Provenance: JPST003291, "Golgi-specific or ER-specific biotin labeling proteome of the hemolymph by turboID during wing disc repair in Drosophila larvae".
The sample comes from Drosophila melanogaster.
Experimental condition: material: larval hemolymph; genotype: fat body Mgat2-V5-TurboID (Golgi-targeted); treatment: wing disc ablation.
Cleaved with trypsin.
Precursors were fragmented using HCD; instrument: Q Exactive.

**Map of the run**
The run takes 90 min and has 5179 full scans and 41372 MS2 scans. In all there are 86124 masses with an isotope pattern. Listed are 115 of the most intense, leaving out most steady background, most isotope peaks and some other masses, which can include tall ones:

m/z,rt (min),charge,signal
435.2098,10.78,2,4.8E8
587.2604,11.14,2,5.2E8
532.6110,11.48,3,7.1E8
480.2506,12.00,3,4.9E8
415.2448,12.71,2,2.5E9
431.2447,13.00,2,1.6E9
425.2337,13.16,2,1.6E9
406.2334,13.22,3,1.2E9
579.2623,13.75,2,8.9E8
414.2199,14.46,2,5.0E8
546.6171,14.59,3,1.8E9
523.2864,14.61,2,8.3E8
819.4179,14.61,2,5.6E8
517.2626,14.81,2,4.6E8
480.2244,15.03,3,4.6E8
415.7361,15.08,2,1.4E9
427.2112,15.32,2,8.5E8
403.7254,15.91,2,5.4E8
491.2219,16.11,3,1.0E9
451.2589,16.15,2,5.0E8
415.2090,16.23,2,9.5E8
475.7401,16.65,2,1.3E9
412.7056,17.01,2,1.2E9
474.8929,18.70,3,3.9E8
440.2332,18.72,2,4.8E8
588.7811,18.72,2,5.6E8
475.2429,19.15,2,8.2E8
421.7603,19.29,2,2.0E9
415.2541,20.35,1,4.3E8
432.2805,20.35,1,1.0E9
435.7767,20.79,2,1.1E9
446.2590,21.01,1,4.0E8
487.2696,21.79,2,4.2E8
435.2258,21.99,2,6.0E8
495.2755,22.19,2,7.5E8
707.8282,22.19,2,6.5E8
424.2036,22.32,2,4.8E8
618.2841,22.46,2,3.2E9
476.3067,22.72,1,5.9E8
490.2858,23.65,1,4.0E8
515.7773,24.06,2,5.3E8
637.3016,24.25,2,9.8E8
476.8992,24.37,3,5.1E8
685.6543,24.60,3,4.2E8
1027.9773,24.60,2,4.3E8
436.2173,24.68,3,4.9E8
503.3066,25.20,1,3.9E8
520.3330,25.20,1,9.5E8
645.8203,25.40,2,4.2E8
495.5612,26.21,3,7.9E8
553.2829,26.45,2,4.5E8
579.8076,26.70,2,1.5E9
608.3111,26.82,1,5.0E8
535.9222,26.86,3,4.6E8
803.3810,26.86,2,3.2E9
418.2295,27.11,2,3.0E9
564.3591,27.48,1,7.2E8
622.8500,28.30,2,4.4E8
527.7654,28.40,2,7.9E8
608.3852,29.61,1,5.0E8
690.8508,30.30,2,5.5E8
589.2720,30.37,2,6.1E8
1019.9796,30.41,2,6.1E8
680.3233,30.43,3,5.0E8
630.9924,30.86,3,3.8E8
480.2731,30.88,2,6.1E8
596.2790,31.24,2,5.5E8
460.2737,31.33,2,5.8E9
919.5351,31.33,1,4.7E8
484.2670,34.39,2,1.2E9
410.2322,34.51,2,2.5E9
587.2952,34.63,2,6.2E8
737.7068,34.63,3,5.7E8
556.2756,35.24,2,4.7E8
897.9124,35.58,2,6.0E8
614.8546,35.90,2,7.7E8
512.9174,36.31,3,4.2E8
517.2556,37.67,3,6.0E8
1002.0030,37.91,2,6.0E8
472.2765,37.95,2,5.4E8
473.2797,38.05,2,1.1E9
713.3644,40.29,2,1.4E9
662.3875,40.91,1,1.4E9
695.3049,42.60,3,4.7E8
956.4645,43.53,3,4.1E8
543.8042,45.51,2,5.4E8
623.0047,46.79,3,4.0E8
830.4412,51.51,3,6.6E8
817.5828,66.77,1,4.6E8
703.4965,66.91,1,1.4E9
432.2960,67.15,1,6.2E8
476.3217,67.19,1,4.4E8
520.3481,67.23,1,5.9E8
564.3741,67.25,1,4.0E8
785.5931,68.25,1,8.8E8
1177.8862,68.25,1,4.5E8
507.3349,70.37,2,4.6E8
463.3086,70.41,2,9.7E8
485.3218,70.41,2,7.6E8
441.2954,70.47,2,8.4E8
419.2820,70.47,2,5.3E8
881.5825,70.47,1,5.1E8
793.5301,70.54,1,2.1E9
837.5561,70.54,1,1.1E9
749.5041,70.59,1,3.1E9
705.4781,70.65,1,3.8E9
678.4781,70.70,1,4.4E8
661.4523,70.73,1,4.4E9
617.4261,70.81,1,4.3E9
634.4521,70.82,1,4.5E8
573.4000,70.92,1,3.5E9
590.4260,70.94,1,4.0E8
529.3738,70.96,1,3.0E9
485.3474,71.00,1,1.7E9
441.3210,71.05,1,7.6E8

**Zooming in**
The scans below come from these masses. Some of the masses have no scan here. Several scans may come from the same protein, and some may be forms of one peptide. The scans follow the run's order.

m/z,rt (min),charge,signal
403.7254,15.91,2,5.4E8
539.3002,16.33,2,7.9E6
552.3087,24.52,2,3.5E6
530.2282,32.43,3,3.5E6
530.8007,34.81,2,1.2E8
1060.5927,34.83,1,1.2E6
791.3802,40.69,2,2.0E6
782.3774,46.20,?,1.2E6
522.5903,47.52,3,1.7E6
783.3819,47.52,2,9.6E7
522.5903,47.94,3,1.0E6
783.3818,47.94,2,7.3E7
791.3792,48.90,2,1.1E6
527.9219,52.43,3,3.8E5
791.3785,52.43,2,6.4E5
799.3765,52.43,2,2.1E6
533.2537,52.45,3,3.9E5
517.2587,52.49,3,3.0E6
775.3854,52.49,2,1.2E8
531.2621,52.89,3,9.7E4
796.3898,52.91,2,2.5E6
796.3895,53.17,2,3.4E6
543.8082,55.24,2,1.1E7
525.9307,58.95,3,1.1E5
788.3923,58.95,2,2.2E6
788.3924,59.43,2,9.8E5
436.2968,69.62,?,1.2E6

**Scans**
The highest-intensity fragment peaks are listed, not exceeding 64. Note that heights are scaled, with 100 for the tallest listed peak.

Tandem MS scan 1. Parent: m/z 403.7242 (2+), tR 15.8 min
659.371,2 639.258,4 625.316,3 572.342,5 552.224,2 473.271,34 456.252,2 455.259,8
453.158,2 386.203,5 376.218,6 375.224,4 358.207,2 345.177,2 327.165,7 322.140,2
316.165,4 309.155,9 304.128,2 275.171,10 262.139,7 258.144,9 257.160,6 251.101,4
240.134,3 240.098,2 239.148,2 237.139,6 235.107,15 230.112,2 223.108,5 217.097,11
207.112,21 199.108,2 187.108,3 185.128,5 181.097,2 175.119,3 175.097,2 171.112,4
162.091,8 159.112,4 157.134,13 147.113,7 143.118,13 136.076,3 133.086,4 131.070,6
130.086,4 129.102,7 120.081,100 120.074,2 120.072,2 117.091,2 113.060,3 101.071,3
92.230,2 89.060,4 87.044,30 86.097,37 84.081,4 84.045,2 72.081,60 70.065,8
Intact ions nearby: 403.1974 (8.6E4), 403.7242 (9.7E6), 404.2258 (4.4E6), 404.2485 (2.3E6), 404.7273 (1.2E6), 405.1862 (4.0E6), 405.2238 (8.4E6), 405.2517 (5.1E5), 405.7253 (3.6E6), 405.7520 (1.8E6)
Proposed sequence: FSVPTQK
Reliability: 99%
Not ruled out: -
Source protein: Larval serum protein 1 gamma chain (Lsp1gamma, P11997)
Peak labels:
120.081 → F immonium
72.081 → V immonium
473.271 → y4
207.112 → a2
235.107 → b2
217.097 → b2-H2O
275.171 → y2
258.144 → y2-NH3
309.155 → int(PTQ-H2O)
455.259 → y4-H2O
70.065 → P immonium
147.113 → y1
129.102 → y1-H2O
327.165 → int(PTQ)
257.160 → y2-H2O
376.218 → y3
237.139 → y4++
572.342 → y5
84.081 → K-NH3 immonium
159.112 → int(SV-CO)
316.165 → b3-H2O
130.086 → y1-NH3
171.112 → int(PT-CO)
101.071 → Q immonium
187.108 → int(SV)
199.108 → int(PT)
84.045 → Q-NH3 immonium
659.371 → y6
181.097 → int(PT-H2O)
230.112 → int(TQ)
358.207 → y3-H2O

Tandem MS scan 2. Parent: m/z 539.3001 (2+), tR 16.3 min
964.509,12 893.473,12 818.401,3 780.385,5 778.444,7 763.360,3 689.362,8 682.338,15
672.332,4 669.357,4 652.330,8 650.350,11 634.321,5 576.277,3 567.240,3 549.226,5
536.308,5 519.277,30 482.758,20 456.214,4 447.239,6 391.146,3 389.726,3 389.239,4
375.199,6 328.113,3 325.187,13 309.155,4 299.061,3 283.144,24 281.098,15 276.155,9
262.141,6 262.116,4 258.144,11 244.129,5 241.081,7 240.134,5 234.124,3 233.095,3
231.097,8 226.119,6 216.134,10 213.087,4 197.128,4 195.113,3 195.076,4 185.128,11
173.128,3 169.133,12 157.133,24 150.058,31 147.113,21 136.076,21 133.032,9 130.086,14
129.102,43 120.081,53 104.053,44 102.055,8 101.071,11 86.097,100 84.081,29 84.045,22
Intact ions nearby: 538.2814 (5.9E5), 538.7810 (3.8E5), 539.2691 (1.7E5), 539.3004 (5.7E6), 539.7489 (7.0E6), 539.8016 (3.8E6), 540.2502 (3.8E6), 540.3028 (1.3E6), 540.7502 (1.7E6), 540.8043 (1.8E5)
Proposed sequence: IADKNFLEK
Reliability: 99%
Not ruled out: -
Source protein: Larval serum protein 1 gamma chain (Lsp1gamma, P11997)
Peak labels:
86.097 → L/I immonium
120.081 → F immonium
129.102 → y1-H2O
519.277 → y4-NH3
84.081 → K-NH3 immonium
157.133 → a2
84.045 → E-H2O immonium
147.113 → y1
482.758 → y8++
130.086 → y1-NH3
893.473 → y7
964.509 → y8
258.144 → y2-H2O
185.128 → b2
650.350 → y5
216.134 → int(DK-CO)
276.155 → y2
102.055 → E immonium
689.362 → b6
778.444 → y6
447.239 → y7++
375.199 → int(NFL)
536.308 → y4
244.129 → int(DK)
389.239 → y3
672.332 → b6-NH3
262.116 → int(NF)
389.726 → y6++
234.124 → int(NF-CO)

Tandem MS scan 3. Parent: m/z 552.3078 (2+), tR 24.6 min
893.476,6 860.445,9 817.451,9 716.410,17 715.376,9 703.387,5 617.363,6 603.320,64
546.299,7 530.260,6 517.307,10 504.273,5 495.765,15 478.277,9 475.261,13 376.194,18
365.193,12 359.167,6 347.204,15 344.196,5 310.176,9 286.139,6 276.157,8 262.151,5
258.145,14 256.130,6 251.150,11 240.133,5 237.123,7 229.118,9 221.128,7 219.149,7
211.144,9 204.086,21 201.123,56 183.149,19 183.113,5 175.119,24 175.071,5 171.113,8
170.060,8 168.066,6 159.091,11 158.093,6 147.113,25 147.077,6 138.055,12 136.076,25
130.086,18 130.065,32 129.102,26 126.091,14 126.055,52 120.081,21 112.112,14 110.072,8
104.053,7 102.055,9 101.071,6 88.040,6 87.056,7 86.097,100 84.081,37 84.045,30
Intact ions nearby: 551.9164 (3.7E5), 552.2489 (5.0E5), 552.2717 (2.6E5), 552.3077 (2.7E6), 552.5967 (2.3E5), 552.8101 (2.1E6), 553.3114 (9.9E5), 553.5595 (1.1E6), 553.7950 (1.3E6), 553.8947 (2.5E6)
Proposed sequence: [Delta:H(2)C(2)]-IADKNFLEK
Reliability: 35%
Not ruled out: another sequence or form, 65%
Source protein: Larval serum protein 1 gamma chain (Lsp1gamma, P11997), if the peptide is right
Peak labels:
86.097 → L/I immonium
84.081 → K-NH3 immonium
84.045 → E-H2O immonium
129.102 → y1-H2O
147.113 → y1
120.081 → F immonium
183.149 → a2
130.086 → y1-NH3
258.145 → y2-H2O
112.112 → a1
211.144 → b2
715.376 → b6
102.055 → E immonium
276.157 → y2
87.056 → N immonium
88.040 → D immonium
893.476 → y7

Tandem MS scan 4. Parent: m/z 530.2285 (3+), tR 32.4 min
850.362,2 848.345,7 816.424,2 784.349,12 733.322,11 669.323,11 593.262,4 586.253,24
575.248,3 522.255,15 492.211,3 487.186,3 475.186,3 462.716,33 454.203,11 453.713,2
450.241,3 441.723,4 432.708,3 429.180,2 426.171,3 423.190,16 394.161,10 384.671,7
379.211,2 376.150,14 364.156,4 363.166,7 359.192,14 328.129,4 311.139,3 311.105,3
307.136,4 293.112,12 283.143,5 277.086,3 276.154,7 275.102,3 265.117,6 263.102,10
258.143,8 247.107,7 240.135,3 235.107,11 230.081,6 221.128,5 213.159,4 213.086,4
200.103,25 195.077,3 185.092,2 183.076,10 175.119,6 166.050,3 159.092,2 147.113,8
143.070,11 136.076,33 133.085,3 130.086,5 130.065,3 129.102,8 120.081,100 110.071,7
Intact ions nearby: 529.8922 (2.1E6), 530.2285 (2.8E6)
Proposed sequence: AQYETFDFYM[Oxidation]EK via the M+1 peak
Reliability: 99%
Not ruled out: -
Source protein: Larval serum protein 1 gamma chain (Lsp1gamma, P11997)
Peak labels:
120.081 → F immonium
136.076 → Y immonium
200.103 → b2
586.253 → y4
423.190 → y3
522.255 → y4-CH4SO
359.192 → y3-CH4SO
376.150 → int(YET-H2O)
784.349 → y6-CH4SO
293.112 → int(YE)
733.322 → y5
235.107 → int(FD-CO)
669.323 → y5-CH4SO
263.102 → int(FD)
394.161 → int(YET)
183.076 → b2-NH3
129.102 → y1-H2O
147.113 → y1
258.143 → y2-H2O
848.345 → y6
363.166 → b3
276.154 → y2
265.117 → int(YE-CO)
130.086 → y1-NH3
283.143 → int(FY-CO)
593.262 → b5
311.105 → int(YM[Oxidation])
575.248 → b5-H2O
275.102 → int(YE-H2O)
492.211 → b4
475.186 → b4-NH3
277.086 → int(M[Oxidation]E)
311.139 → int(FY)

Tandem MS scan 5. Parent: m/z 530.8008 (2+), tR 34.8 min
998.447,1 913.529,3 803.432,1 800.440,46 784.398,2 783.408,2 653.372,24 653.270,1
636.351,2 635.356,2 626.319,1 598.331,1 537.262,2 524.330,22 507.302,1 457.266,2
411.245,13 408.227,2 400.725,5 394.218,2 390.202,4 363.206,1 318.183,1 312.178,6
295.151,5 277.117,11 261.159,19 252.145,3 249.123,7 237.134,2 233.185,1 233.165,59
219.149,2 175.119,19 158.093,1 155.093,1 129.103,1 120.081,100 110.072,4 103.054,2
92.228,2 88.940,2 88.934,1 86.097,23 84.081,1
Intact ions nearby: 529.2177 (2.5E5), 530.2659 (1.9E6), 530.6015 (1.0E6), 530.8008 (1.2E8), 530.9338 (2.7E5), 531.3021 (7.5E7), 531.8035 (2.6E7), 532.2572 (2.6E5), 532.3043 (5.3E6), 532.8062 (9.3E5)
Proposed sequence: FLFEIVHR
Reliability: 99%
Not ruled out: -
Source protein: Larval serum protein 1 gamma chain (Lsp1gamma, P11997)
Peak labels:
120.081 → F immonium
233.165 → a2
800.440 → y6
653.372 → y5
86.097 → L/I immonium
524.330 → y4
175.119 → y1
261.159 → b2
411.245 → y3
277.117 → int(FE)
249.123 → int(FE-CO)
312.178 → y2
295.151 → y2-NH3
400.725 → y6++
390.202 → int(LFE)
110.072 → H immonium
913.529 → y7
783.408 → y6-NH3
394.218 → y3-NH3
635.356 → y5-H2O
636.351 → y5-NH3
408.227 → b3
237.134 → int(VH)
457.266 → y7++
507.302 → y4-NH3
158.093 → y1-NH3
318.183 → y5-H2O++

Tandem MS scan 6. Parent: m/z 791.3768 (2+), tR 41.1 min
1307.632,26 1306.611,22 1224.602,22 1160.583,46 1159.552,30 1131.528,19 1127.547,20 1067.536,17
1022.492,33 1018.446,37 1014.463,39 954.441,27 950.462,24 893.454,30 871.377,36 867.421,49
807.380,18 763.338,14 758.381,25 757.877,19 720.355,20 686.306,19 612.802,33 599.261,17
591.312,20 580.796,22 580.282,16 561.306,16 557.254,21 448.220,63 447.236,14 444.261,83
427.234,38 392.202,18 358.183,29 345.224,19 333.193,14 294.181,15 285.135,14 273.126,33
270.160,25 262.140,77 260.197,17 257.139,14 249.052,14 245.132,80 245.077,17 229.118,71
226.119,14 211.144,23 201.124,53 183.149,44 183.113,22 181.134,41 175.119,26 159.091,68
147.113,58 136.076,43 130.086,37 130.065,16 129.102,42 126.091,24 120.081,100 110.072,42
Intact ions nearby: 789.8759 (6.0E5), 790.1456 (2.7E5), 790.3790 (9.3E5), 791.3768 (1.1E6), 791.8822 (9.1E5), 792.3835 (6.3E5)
Proposed sequence: IDEPLM[Oxidation]FEEW[Oxidation]IK
Reliability: 75%
Not ruled out: another sequence or form, 25%
Source protein: Larval serum protein 1 gamma chain (Lsp1gamma, P11997), if the peptide is right
Peak labels:
120.081 → F immonium
444.261 → y3-H2O
229.118 → b2
159.091 → W immonium
147.113 → y1
201.124 → a2
867.421 → y6
129.102 → y1-H2O
1014.463 → y7
130.086 → y1-NH3
612.802 → y9++
358.183 → int(PLM[Oxidation])
950.462 → y7-CH4SO
1224.602 → y9
591.312 → y4
720.355 → y5
1127.547 → y8
260.197 → y2
763.338 → int(PLM[Oxidation]FEE)

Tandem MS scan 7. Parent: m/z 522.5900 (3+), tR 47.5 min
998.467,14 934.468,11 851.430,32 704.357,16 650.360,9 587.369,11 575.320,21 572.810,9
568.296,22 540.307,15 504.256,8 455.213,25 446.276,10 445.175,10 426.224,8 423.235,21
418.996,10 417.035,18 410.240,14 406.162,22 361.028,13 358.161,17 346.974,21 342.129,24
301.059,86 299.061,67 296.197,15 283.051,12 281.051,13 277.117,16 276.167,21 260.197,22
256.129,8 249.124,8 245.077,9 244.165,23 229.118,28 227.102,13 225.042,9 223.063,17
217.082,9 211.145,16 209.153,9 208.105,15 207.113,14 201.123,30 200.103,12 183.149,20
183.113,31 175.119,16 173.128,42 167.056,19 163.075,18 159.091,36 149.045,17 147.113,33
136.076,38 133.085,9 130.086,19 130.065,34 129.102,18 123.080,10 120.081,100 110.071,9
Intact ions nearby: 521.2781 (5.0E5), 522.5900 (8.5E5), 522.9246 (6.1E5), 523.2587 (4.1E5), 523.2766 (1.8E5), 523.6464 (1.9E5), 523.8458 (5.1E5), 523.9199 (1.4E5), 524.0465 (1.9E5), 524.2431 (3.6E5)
Proposed sequence: IDEPLM[Oxidation]FEEWIK
Reliability: 99%
Not ruled out: -
Source protein: Larval serum protein 1 gamma chain (Lsp1gamma, P11997)
Peak labels:
120.081 → F immonium
159.091 → W immonium
147.113 → y1
851.430 → y6
201.123 → a2
229.118 → b2
455.213 → b4
342.129 → int(DEP)
406.162 → int(FEE)
568.296 → b5
260.197 → y2
575.320 → y4
130.086 → y1-NH3
129.102 → y1-H2O
358.161 → b3
704.357 → y5
540.307 → a5
998.467 → y7
934.468 → y7-CH4SO
445.175 → int(EEW)
446.276 → y3

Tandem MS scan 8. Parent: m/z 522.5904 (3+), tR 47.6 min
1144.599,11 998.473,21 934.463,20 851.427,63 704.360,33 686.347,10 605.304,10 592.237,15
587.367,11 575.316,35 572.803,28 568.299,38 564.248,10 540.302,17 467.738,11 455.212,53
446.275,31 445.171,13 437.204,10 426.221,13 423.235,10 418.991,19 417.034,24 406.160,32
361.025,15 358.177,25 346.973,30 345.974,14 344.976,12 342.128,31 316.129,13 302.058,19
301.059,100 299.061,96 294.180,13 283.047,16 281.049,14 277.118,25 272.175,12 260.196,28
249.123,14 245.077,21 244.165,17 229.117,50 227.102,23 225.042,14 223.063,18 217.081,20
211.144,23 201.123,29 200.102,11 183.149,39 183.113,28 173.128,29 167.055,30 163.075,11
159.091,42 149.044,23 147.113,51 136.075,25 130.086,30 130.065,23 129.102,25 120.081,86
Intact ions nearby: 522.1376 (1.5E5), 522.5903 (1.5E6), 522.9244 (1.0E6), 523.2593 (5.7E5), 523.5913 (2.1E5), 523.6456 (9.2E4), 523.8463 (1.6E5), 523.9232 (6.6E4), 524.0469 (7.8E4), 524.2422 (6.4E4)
Same precursor as scan 7 and at about the same time. The peaks in common include that scan's b4, b5, y1, y2, y3, y4, y5 and y6.
Proposed sequence: IDEPLM[Oxidation]FEEWIK
Reliability: 98%
Not ruled out: -
Source protein: Larval serum protein 1 gamma chain (Lsp1gamma, P11997)
Peak labels:
120.081 → F immonium
851.427 → y6
455.212 → b4
147.113 → y1
229.117 → b2
159.091 → W immonium
568.299 → b5
575.316 → y4
704.360 → y5
406.160 → int(FEE)
446.275 → y3
342.128 → int(DEP)
130.086 → y1-NH3
201.123 → a2
260.196 → y2
358.177 → int(PLM[Oxidation])
129.102 → y1-H2O
934.463 → y7-CH4SO
540.302 → a5
592.237 → int(FEEW)
445.171 → int(EEW)
426.221 → y6++
1144.599 → y9-CH4SO
686.347 → y5-H2O
437.204 → b4-H2O

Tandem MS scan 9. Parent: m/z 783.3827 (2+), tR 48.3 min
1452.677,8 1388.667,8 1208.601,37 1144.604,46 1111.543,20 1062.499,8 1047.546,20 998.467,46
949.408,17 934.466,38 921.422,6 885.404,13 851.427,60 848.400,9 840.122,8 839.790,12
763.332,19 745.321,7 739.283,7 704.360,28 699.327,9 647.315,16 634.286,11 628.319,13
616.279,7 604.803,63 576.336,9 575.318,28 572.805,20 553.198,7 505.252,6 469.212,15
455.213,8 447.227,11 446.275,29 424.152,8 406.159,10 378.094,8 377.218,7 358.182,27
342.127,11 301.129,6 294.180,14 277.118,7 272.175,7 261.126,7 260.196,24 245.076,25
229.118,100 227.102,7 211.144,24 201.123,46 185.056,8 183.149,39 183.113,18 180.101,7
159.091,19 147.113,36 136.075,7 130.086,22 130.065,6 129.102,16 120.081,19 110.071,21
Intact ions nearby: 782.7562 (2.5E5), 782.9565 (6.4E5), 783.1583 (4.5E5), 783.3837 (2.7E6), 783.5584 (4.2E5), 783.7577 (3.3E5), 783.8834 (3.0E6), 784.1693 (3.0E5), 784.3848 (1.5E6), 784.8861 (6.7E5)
The same neutral mass as scan 8, at another charge. The peaks in common include that scan's b2, b4, y1, y2, y3, y4, y5 and y6.
Proposed sequence: IDEPLM[Oxidation]FEEWIK
Reliability: 99%
Not ruled out: -
Source protein: Larval serum protein 1 gamma chain (Lsp1gamma, P11997)
Peak labels:
229.118 → b2
604.803 → y9++
851.427 → y6
201.123 → a2
998.467 → y7
1144.604 → y9-CH4SO
183.149 → int(PL-CO)
934.466 → y7-CH4SO
1208.601 → y9
147.113 → y1
446.275 → y3
575.318 → y4
704.360 → y5
358.182 → int(PLM[Oxidation])
245.076 → int(DE)
211.144 → int(PL)
260.196 → y2
130.086 → y1-NH3
1111.543 → y8
572.805 → y9-CH4SO++
1047.546 → y8-CH4SO
159.091 → W immonium
120.081 → F immonium
763.332 → int(PLM[Oxidation]FEE)
129.102 → y1-H2O
634.286 → int(PLM[Oxidation]FE)
342.127 → int(DEP)
406.159 → int(FEE)
1452.677 → y11
455.213 → b4
1388.667 → y11-CH4SO
424.152 → int(M[Oxidation]FE)
553.198 → int(M[Oxidation]FEE)
261.126 → int(LM[Oxidation])
227.102 → int(EP)
277.118 → int(FE)

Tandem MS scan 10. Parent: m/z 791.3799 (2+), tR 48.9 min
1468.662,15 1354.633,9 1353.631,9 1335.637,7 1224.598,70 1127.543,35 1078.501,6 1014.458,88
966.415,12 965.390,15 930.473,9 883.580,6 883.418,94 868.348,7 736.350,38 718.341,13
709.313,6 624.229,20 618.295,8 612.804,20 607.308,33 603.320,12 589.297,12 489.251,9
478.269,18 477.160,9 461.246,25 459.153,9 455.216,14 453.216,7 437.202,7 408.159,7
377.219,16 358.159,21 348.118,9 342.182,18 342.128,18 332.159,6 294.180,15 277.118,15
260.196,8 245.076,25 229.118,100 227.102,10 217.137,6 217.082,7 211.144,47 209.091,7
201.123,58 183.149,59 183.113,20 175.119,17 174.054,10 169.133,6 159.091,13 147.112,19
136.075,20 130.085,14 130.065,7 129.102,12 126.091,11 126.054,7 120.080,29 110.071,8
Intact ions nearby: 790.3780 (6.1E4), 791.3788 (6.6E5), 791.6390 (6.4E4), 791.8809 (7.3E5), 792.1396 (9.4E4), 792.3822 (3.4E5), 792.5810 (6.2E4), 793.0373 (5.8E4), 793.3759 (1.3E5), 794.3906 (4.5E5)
Against scan 9, the neutral mass is about 15.99 Da heavier. Recurring here: that scan's b2, b4, y1 and y2. Shifted by that mass, divided by the ion's charge: that scan's y7 to 1014.458, y8 to 1127.543, y9 to 1224.598, y9++ to 612.804, y11 to 1468.662.
Proposed sequence: IDEPLMFEEW[Dioxidation]IK
Reliability: 90%
Not ruled out: -
Source protein: Larval serum protein 1 gamma chain (Lsp1gamma, P11997)
Peak labels:
229.118 → b2
883.418 → y6
1014.458 → y7
1224.598 → y9
183.149 → int(PL-CO)
201.123 → a2
211.144 → int(PL)
736.350 → y5
1127.543 → y8
607.308 → y4
120.080 → F immonium
245.076 → int(DE)
358.159 → b3
612.804 → y9++
624.229 → int(FEEW[Dioxidation])
147.112 → y1
478.269 → y3
342.182 → int(PLM)
342.128 → int(DEP)
277.118 → int(FE)
1468.662 → y11
455.216 → b4
130.085 → y1-NH3
159.091 → W immonium
718.341 → y5-H2O
129.102 → y1-H2O
589.297 → y4-H2O
227.102 → int(EP)
489.251 → int(PLMF)
1354.633 → y10 M+1
477.160 → int(EEW[Dioxidation])
348.118 → int(EW[Dioxidation])
1353.631 → y10
459.153 → int(EEW[Dioxidation]-H2O)
260.196 → y2
618.295 → int(PLMFE)
217.082 → int(DE-CO)
209.091 → int(EP-H2O)
408.159 → int(MFE)
1335.637 → y10-H2O
437.202 → b4-H2O
332.159 → int(W[Dioxidation]I)

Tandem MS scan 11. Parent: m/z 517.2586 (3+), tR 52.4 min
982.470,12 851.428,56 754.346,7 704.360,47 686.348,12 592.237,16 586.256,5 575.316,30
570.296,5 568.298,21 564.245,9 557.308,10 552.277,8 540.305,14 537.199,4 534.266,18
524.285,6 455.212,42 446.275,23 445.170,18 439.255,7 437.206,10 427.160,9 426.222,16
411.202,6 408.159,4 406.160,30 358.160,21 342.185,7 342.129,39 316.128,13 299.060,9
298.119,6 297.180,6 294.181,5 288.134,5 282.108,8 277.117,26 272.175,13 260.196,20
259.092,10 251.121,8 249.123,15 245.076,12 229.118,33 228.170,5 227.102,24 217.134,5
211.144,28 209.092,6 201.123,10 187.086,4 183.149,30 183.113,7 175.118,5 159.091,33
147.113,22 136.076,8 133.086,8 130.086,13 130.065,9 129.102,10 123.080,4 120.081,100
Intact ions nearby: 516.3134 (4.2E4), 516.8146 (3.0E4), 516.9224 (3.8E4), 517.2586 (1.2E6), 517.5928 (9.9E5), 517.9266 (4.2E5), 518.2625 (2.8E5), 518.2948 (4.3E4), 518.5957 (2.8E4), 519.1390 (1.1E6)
Relative to scan 7, this peptide measures about 15.99 Da lighter. Recurring here: scan 7's b4, b5, y1, y2, y3, y4, y5 and y6. Moved by the same mass: scan 7's y7 to 982.470.
Proposed sequence: IDEPLMFEEWIK
Reliability: 99%
Not ruled out: -
Source protein: Larval serum protein 1 gamma chain (Lsp1gamma, P11997)
Peak labels:
120.081 → F immonium
851.428 → y6
704.360 → y5
455.212 → b4
342.129 → int(DEP)
229.118 → b2
159.091 → W immonium
575.316 → y4
406.160 → int(FEE)
183.149 → int(PL-CO)
211.144 → int(PL)
277.117 → int(FE)
227.102 → int(EP)
446.275 → y3
147.113 → y1
568.298 → b5
358.160 → b3
260.196 → y2
445.170 → int(EEW)
592.237 → int(FEEW)
426.222 → y6++
249.123 → int(FE-CO)
540.305 → a5
316.128 → int(EW)
130.086 → y1-NH3
245.076 → int(DE)
982.470 → y7
686.348 → y5-H2O
557.308 → y4-H2O
201.123 → a2
437.206 → b4-H2O
129.102 → y1-H2O
259.092 → int(EE)
427.160 → int(EEW-H2O)
342.185 → int(PLM)
209.092 → int(EP-H2O)
298.119 → int(EW-H2O)
288.134 → int(EW-CO)
408.159 → int(MFE)
537.199 → int(MFEE)

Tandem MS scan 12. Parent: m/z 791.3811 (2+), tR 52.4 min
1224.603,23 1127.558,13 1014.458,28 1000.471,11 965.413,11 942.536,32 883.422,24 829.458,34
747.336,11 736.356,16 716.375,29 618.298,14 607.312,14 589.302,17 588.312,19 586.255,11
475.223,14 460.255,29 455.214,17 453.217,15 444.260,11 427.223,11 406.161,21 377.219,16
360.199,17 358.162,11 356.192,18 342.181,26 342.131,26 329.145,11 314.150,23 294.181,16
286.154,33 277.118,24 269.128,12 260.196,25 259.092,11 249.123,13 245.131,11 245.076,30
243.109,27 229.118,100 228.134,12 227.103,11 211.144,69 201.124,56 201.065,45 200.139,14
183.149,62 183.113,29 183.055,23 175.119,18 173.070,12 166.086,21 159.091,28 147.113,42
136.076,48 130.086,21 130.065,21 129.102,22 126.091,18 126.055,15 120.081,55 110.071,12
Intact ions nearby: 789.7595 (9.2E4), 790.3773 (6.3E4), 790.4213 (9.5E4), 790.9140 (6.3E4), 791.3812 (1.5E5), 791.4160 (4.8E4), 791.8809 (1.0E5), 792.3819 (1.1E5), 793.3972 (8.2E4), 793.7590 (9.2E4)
Same precursor as scan 10, but 4 min later. Shared peaks include scan 10's y1, y2, y4, y5, y6, y7, y8 and y9.
Proposed sequence: IDEPLMFEEW[Dioxidation]IK
Reliability: 90%
Not ruled out: -
Source protein: Larval serum protein 1 gamma chain (Lsp1gamma, P11997)
Peak labels:
229.118 → b2
201.124 → a2
120.081 → F immonium
147.113 → y1
460.255 → y3-H2O
159.091 → W immonium
1014.458 → y7
342.131 → int(DEP)
260.196 → y2
883.422 → y6
1224.603 → y9
129.102 → y1-H2O
130.086 → y1-NH3
406.161 → int(FEE)
589.302 → y4-H2O
455.214 → b4
736.356 → y5
618.298 → int(PLMFE)
607.312 → y4
1127.558 → y8
358.162 → b3
747.336 → int(PLMFEE)
427.223 → a4

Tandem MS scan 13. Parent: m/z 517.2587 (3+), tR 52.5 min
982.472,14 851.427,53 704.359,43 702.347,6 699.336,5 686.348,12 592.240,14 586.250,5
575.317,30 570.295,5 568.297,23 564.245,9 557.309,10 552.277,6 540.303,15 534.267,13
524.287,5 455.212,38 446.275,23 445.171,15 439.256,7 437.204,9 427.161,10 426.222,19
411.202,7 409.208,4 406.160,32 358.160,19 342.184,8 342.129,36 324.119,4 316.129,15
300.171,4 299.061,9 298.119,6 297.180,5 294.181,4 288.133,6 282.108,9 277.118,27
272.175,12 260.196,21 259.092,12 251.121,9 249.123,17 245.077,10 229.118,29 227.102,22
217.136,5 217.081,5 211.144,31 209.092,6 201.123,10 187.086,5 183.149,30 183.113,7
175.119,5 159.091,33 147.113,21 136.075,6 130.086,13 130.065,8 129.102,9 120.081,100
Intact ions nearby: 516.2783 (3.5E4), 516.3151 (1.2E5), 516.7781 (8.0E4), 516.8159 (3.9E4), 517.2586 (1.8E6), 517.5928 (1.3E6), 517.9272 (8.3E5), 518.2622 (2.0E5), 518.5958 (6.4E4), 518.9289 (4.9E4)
The same precursor as scan 11 and at about the same time. Recurring here: that scan's y1, y2, y3, y4, y5, y6, y6++ and y7.
Proposed sequence: IDEPLMFEEWIK
Reliability: 99%
Not ruled out: -
Source protein: Larval serum protein 1 gamma chain (Lsp1gamma, P11997)
Peak labels:
120.081 → F immonium
851.427 → y6
704.359 → y5
455.212 → b4
342.129 → int(DEP)
159.091 → W immonium
406.160 → int(FEE)
211.144 → int(PL)
183.149 → int(PL-CO)
575.317 → y4
229.118 → b2
277.118 → int(FE)
446.275 → y3
568.297 → b5
227.102 → int(EP)
147.113 → y1
260.196 → y2
358.160 → b3
426.222 → y6++
249.123 → int(FE-CO)
445.171 → int(EEW)
540.303 → a5
316.129 → int(EW)
592.240 → int(FEEW)
982.472 → y7
130.086 → y1-NH3
686.348 → y5-H2O
259.092 → int(EE)
272.175 → int(WI-CO)
557.309 → y4-H2O
427.161 → int(EEW-H2O)
245.077 → int(DE)
201.123 → a2
129.102 → y1-H2O
437.204 → b4-H2O
342.184 → int(PLM)
288.133 → int(EW-CO)
209.092 → int(EP-H2O)
298.119 → int(EW-H2O)
699.336 → b6
217.081 → int(DE-CO)
300.171 → int(WI)
324.119 → int(DEP-H2O)

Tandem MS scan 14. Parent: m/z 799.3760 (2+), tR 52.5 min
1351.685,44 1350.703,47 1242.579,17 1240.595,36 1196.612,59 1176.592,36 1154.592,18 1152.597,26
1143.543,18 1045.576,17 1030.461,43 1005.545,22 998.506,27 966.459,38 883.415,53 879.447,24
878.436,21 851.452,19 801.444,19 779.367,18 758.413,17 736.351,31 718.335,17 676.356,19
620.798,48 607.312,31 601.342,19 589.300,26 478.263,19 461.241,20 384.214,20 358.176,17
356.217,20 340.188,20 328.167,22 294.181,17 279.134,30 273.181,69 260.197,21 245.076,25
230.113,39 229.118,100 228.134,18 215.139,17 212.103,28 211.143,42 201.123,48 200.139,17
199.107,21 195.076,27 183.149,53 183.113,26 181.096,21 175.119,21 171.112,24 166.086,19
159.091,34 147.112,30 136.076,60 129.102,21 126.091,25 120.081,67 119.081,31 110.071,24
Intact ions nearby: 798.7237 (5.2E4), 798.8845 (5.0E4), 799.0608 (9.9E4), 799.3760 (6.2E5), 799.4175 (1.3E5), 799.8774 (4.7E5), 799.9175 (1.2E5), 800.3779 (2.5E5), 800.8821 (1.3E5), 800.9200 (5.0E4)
Compared with scan 12, this peptide measures about 15.99 Da heavier. Recurring here: scan 12's b2, y1, y2, y4, y5 and y6. Shifted by that mass: that scan's y7 to 1030.461, y8 to 1143.543, y9 to 1240.595.
Proposed sequence: IDEPLM[Oxidation]FEEW[Dioxidation]IK
Reliability: 90%
Not ruled out: -
Source protein: Larval serum protein 1 gamma chain (Lsp1gamma, P11997)
Peak labels:
229.118 → b2
120.081 → F immonium
883.415 → y6
201.123 → a2
620.798 → y9++
1030.461 → y7
966.459 → y7-CH4SO
1176.592 → y9-CH4SO
1240.595 → y9
159.091 → W immonium
607.312 → y4
736.351 → y5
147.112 → y1
589.300 → y4-H2O
260.197 → y2
129.102 → y1-H2O
461.241 → y3-NH3
340.188 → int(EPL)
478.263 → y3
1143.543 → y8
358.176 → int(PLM[Oxidation])
718.335 → y5-H2O

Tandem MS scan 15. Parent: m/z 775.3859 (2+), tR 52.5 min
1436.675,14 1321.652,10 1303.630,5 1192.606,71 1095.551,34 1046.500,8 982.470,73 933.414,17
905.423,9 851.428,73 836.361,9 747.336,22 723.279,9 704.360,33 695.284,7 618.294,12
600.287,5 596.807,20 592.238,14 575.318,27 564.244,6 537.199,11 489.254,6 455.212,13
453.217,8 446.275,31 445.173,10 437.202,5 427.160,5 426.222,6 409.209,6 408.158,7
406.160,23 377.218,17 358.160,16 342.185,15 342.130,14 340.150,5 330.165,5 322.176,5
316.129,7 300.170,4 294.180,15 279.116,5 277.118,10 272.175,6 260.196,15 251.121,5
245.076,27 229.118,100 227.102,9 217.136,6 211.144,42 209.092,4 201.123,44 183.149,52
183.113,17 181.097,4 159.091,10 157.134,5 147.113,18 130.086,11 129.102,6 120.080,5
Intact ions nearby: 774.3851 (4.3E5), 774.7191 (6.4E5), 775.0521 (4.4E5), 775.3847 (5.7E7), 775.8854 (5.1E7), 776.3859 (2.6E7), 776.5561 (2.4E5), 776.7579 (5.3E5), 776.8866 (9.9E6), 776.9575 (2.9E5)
The same neutral mass as scan 13, in a different charge state and at about the same time. The peaks in common include that scan's y1, y2, y3, y4, y5, y6, y6++ and y7.
Proposed sequence: IDEPLMFEEWIK
Reliability: 99%
Not ruled out: -
Source protein: Larval serum protein 1 gamma chain (Lsp1gamma, P11997)
Peak labels:
229.118 → b2
982.470 → y7
851.428 → y6
1192.606 → y9
183.149 → int(PL-CO)
201.123 → a2
211.144 → int(PL)
1095.551 → y8
704.360 → y5
446.275 → y3
575.318 → y4
245.076 → int(DE)
406.160 → int(FEE)
747.336 → int(PLMFEE)
596.807 → y9++
147.113 → y1
358.160 → b3
260.196 → y2
342.185 → int(PLM)
592.238 → int(FEEW)
342.130 → int(DEP)
1436.675 → y11
455.212 → b4
618.294 → int(PLMFE)
537.199 → int(MFEE)
130.086 → y1-NH3
159.091 → W immonium
445.173 → int(EEW)
1321.652 → y10
277.118 → int(FE)
227.102 → int(EP)
408.158 → int(MFE)
316.129 → int(EW)
272.175 → int(WI-CO)
426.222 → y6++
129.102 → y1-H2O
489.254 → int(PLMF)
251.121 → int(MF-CO)
427.160 → int(EEW-H2O)
279.116 → int(MF)
437.202 → b4-H2O
340.150 → b3-H2O
1303.630 → y10-H2O
120.080 → F immonium
330.165 → a3
300.170 → int(WI)
209.092 → int(EP-H2O)

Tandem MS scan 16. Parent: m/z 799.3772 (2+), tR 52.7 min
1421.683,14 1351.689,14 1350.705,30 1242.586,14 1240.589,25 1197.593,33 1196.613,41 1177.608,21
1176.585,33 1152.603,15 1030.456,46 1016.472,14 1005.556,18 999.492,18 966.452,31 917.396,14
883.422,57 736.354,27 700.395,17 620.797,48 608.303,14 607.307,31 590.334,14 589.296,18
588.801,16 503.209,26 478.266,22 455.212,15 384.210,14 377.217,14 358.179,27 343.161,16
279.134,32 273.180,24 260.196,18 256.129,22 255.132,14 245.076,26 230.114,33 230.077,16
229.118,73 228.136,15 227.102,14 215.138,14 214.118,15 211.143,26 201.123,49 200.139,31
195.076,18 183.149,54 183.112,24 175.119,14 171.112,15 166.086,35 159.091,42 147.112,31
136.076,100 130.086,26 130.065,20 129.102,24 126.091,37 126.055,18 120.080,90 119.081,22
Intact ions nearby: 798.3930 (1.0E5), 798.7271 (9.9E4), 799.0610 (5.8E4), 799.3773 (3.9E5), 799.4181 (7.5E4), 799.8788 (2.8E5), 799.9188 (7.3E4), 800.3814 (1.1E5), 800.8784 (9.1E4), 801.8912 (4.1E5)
Same precursor as scan 14 and at about the same time. Shared peaks include scan 14's y2, y3, y4, y5, y6, y7, y9 and y9++.
Proposed sequence: IDEPLM[Oxidation]FEEW[Dioxidation]IK
Reliability: 90%
Not ruled out: -
Source protein: Larval serum protein 1 gamma chain (Lsp1gamma, P11997)
Peak labels:
120.080 → F immonium
229.118 → b2
883.422 → y6
201.123 → a2
620.797 → y9++
1030.456 → y7
159.091 → W immonium
1176.585 → y9-CH4SO
147.112 → y1
607.307 → y4
966.452 → y7-CH4SO
736.354 → y5
358.179 → int(PLM[Oxidation])
130.086 → y1-NH3
1240.589 → y9
129.102 → y1-H2O
478.266 → y3
260.196 → y2
589.296 → y4-H2O
588.801 → y9-CH4SO++
455.212 → b4

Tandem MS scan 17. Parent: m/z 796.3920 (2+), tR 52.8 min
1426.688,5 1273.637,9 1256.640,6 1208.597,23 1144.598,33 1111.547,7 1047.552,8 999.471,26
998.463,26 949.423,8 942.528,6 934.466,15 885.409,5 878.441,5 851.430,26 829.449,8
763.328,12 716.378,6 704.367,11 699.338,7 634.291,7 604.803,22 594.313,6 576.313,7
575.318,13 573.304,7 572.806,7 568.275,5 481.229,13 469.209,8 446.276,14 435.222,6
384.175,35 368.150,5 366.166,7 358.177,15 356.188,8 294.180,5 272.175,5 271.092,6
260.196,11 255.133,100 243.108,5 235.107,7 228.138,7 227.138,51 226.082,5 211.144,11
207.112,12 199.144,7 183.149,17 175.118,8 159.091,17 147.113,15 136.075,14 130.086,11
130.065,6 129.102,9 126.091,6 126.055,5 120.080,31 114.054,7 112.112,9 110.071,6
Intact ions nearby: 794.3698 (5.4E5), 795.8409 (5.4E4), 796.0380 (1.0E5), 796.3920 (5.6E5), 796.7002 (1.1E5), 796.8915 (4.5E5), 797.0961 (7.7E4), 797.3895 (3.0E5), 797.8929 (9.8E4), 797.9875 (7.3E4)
Against scan 9, the neutral mass is about 26.02 Da heavier. Shared peaks include scan 9's y3, y4, y5, y6, y7, y8, y9 and y9++. Moved by the same mass: scan 9's b2 to 255.133, b4 to 481.229.
Proposed sequence: [Delta:H(2)C(2)]-IDEPLM[Oxidation]FEEWIK
Reliability: 85%
Not ruled out: another sequence or form, 15%
Source protein: Larval serum protein 1 gamma chain (Lsp1gamma, P11997)
Peak labels:
255.133 → b2
227.138 → a2
384.175 → b3
1144.598 → y9-CH4SO
120.080 → F immonium
999.471 → y7 M+1
851.430 → y6
998.463 → y7
1208.597 → y9
604.803 → y9++
159.091 → W immonium
183.149 → int(PL-CO)
358.177 → int(PLM[Oxidation])
147.113 → y1
934.466 → y7-CH4SO
446.276 → y3
575.318 → y4
481.229 → b4
763.328 → int(PLM[Oxidation]FEE)
260.196 → y2
211.144 → int(PL)
130.086 → y1-NH3
704.367 → y5
129.102 → y1-H2O
112.112 → a1
1273.637 → y10-CH4SO
1047.552 → y8-CH4SO
634.291 → int(PLM[Oxidation]FE)
573.304 → y9-CH4SO++ M+1
1111.547 → y8
366.166 → b3-H2O
572.806 → y9-CH4SO++
594.313 → b5

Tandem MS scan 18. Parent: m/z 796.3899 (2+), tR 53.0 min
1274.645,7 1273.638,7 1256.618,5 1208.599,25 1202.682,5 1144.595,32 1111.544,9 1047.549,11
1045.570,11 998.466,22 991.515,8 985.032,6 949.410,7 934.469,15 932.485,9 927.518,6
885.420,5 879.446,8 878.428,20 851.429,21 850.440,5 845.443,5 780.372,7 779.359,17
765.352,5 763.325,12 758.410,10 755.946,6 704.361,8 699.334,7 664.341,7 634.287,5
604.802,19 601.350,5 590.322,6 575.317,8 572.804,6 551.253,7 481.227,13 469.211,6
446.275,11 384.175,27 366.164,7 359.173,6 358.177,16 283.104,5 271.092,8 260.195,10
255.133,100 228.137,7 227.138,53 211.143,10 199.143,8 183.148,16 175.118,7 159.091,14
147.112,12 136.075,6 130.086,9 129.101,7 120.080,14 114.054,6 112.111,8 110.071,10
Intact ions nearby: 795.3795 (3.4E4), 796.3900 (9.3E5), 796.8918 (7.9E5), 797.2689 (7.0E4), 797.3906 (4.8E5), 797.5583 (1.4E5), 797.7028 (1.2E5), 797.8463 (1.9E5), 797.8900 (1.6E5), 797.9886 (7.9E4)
The same precursor as scan 17 and at about the same time. Recurring here: that scan's y3, y4, y5, y6, y7, y8, y9 and y9++.
Proposed sequence: [Delta:H(2)C(2)]-IDEPLM[Oxidation]FEEWIK
Reliability: 85%
Not ruled out: another sequence or form, 15%
Source protein: Larval serum protein 1 gamma chain (Lsp1gamma, P11997)
Peak labels:
255.133 → b2
227.138 → a2
1144.595 → y9-CH4SO
384.175 → b3
1208.599 → y9
998.466 → y7
851.429 → y6
604.802 → y9++
358.177 → int(PLM[Oxidation])
183.148 → int(PL-CO)
934.469 → y7-CH4SO
120.080 → F immonium
159.091 → W immonium
481.227 → b4
147.112 → y1
763.325 → int(PLM[Oxidation]FEE)
446.275 → y3
1047.549 → y8-CH4SO
260.195 → y2
211.143 → int(PL)
130.086 → y1-NH3
1111.544 → y8
575.317 → y4
112.111 → a1
704.361 → y5
129.101 → y1-H2O
1274.645 → y10-CH4SO M+1
1273.638 → y10-CH4SO
366.164 → b3-H2O
572.804 → y9-CH4SO++
634.287 → int(PLM[Oxidation]FE)

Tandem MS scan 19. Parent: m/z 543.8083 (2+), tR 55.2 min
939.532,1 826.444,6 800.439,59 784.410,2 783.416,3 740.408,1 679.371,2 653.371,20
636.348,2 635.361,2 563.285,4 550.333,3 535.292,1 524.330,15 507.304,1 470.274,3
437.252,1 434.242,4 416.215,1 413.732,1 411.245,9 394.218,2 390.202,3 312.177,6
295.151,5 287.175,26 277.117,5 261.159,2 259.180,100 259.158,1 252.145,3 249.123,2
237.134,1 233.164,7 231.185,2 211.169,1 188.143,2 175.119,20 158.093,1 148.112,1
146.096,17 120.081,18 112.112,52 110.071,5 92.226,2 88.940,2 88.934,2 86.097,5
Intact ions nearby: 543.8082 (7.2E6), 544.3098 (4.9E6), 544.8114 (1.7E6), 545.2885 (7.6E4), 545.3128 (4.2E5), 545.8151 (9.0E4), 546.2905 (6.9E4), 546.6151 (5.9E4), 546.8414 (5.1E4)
Proposed sequence: no confident match

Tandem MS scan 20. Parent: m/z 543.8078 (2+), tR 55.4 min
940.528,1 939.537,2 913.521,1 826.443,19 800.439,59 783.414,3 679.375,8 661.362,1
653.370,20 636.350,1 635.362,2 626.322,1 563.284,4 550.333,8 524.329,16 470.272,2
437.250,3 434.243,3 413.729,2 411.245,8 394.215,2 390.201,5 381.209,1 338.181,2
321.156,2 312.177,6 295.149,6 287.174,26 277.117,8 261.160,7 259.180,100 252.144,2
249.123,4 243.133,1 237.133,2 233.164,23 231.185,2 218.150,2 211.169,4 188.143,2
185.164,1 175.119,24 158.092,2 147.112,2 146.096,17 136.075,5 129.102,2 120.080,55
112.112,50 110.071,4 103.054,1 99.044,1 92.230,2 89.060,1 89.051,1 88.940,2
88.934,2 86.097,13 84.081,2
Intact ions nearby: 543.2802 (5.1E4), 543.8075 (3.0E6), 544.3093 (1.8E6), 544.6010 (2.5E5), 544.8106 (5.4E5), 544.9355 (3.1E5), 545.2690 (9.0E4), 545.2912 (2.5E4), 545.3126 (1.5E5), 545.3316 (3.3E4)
Proposed sequence: unassigned

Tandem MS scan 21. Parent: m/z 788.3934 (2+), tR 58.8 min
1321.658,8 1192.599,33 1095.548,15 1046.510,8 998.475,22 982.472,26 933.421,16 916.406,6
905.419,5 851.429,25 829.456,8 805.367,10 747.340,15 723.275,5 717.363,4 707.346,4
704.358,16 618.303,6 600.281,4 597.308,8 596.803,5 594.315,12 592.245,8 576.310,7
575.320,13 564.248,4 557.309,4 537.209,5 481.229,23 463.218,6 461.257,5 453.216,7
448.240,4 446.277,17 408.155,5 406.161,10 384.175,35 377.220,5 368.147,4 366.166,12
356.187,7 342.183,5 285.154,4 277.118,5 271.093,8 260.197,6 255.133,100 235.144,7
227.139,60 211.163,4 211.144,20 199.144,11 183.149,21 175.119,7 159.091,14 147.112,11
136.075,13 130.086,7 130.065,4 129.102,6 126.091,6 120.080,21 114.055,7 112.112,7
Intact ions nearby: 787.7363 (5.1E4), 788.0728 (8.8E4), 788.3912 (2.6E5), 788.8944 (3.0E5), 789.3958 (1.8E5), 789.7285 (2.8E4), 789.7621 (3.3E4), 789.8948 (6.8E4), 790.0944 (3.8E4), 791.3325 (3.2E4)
Compared with scan 18, the neutral mass is about 15.99 Da lighter. The peaks in common include scan 18's b3, b4, y1, y2, y3, y4, y5 and y6. Shifted by that mass, divided by the ion's charge: scan 18's y7 to 982.472, y8 to 1095.548, y9 to 1192.599, y9++ to 596.803.
Proposed sequence: [Delta:H(2)C(2)]-IDEPLMFEEWIK
Reliability: 85%
Not ruled out: another sequence or form, 15%
Source protein: Larval serum protein 1 gamma chain (Lsp1gamma, P11997)
Peak labels:
255.133 → b2
227.139 → a2
384.175 → b3
1192.599 → y9
982.472 → y7
851.429 → y6
481.229 → b4
183.149 → int(PL-CO)
120.080 → F immonium
211.144 → int(PL)
446.277 → y3
704.358 → y5
747.340 → int(PLMFEE)
1095.548 → y8
159.091 → W immonium
575.320 → y4
594.315 → b5
366.166 → b3-H2O
147.112 → y1
406.161 → int(FEE)
1321.658 → y10
356.187 → a3
112.112 → a1
576.310 → b5-H2O
130.086 → y1-NH3
463.218 → b4-H2O
129.102 → y1-H2O
260.197 → y2
408.155 → int(MFE)
342.183 → int(PLM)
596.803 → y9++
277.118 → int(FE)
557.309 → y4-H2O
707.346 → b6-H2O

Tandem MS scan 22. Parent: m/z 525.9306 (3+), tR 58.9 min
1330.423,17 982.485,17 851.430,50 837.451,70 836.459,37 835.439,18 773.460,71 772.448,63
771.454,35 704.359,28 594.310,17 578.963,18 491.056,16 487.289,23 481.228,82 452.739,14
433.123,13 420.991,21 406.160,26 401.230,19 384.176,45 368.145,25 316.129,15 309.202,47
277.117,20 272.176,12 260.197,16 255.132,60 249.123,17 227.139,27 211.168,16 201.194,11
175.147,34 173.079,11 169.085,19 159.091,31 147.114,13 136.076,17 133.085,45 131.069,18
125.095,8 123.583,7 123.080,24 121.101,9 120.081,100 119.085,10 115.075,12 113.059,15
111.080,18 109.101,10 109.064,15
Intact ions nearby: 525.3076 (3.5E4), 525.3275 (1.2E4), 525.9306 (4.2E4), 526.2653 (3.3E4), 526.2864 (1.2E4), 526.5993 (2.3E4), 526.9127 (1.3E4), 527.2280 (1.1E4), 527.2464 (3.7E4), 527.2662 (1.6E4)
The same neutral mass as scan 21, at another charge and at about the same time. Shared peaks include scan 21's b3, b4, b5, y1, y2, y5, y6 and y7.
Proposed sequence: [Delta:H(2)C(2)]-IDEPLMFEEWIK
Reliability: 90%
Not ruled out: -
Source protein: Larval serum protein 1 gamma chain (Lsp1gamma, P11997)
Peak labels:
120.081 → F immonium
481.228 → b4
255.132 → b2
851.430 → y6
384.176 → b3
159.091 → W immonium
704.359 → y5
227.139 → a2
406.160 → int(FEE)
982.485 → y7
594.310 → b5
260.197 → y2
147.114 → y1

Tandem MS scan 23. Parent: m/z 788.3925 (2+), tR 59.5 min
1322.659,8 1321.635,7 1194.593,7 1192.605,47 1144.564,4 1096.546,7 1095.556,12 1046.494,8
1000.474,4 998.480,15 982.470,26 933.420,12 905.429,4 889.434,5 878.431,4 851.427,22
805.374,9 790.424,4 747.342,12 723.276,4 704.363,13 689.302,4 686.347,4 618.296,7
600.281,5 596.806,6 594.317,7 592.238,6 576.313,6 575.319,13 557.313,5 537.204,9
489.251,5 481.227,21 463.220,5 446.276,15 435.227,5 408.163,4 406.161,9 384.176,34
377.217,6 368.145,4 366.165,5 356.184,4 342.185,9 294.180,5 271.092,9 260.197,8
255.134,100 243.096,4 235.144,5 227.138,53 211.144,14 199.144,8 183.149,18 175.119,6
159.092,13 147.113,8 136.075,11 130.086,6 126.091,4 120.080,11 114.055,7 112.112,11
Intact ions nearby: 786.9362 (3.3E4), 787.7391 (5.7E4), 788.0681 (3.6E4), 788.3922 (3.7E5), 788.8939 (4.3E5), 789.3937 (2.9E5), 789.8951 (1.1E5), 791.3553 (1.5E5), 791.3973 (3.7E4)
The same neutral mass as scan 22, in a different charge state. The peaks in common include that scan's b3, b4, b5, y1, y2, y5, y6 and y7.
Proposed sequence: [Delta:H(2)C(2)]-IDEPLMFEEWIK
Reliability: 85%
Not ruled out: another sequence or form, 15%
Source protein: Larval serum protein 1 gamma chain (Lsp1gamma, P11997)
Peak labels:
255.134 → b2
227.138 → a2
1192.605 → y9
384.176 → b3
982.470 → y7
851.427 → y6
481.227 → b4
183.149 → int(PL-CO)
446.276 → y3
211.144 → int(PL)
575.319 → y4
704.363 → y5
159.092 → W immonium
1095.556 → y8
747.342 → int(PLMFEE)
112.112 → a1
120.080 → F immonium
406.161 → int(FEE)
537.204 → int(MFEE)
342.185 → int(PLM)
147.113 → y1
260.197 → y2
594.317 → b5
618.296 → int(PLMFE)
596.806 → y9++
130.086 → y1-NH3
592.238 → int(FEEW)
463.220 → b4-H2O
366.165 → b3-H2O
557.313 → y4-H2O
489.251 → int(PLMF)
686.347 → y5-H2O
356.184 → a3

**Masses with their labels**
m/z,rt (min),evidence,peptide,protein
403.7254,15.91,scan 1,FSVPTQK,Lsp1gamma
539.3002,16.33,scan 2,IADKNFLEK,Lsp1gamma
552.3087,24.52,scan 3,[Delta:H(2)C(2)]-IADKNFLEK (only a guess),"Lsp1gamma, if the peptide is right"
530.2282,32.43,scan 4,AQYETFDFYM[Oxidation]EK via the M+1 peak,Lsp1gamma
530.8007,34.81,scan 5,FLFEIVHR,Lsp1gamma
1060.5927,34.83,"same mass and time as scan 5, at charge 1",FLFEIVHR,Lsp1gamma
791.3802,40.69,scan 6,IDEPLM[Oxidation]FEEW[Oxidation]IK (uncertain),"Lsp1gamma, if the peptide is right"
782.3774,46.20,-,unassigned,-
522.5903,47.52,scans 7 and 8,IDEPLM[Oxidation]FEEWIK,Lsp1gamma
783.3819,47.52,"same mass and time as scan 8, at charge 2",IDEPLM[Oxidation]FEEWIK,Lsp1gamma
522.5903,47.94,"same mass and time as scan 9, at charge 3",IDEPLM[Oxidation]FEEWIK,Lsp1gamma
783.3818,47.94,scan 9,IDEPLM[Oxidation]FEEWIK,Lsp1gamma
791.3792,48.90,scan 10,IDEPLMFEEW[Dioxidation]IK,Lsp1gamma
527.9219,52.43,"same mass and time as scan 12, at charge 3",IDEPLMFEEW[Dioxidation]IK,Lsp1gamma
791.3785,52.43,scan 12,IDEPLMFEEW[Dioxidation]IK,Lsp1gamma
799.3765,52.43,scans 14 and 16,IDEPLM[Oxidation]FEEW[Dioxidation]IK,Lsp1gamma
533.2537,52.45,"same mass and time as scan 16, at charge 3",IDEPLM[Oxidation]FEEW[Dioxidation]IK,Lsp1gamma
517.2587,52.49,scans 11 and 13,IDEPLMFEEWIK,Lsp1gamma
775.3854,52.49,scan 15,IDEPLMFEEWIK,Lsp1gamma
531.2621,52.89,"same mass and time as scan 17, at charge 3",[Delta:H(2)C(2)]-IDEPLM[Oxidation]FEEWIK,Lsp1gamma
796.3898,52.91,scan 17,[Delta:H(2)C(2)]-IDEPLM[Oxidation]FEEWIK,Lsp1gamma
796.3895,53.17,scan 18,[Delta:H(2)C(2)]-IDEPLM[Oxidation]FEEWIK,Lsp1gamma
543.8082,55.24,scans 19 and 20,unassigned,-
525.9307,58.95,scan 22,[Delta:H(2)C(2)]-IDEPLMFEEWIK,Lsp1gamma
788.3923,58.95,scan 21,[Delta:H(2)C(2)]-IDEPLMFEEWIK,Lsp1gamma
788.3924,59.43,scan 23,[Delta:H(2)C(2)]-IDEPLMFEEWIK,Lsp1gamma
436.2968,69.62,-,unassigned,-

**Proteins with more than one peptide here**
- Scans 1, 2, 4, 5, 7, 8, 9, 10, 11, 12, 13, 14, 15, 16, 17, 18, 21, 22 and 23: 5 peptides of Larval serum protein 1 gamma chain (Lsp1gamma, P11997). These scans cover residues 17-23, 26-34, 37-56 and 66-77 of its 772 residues. Scans 3 and 6 may belong here too.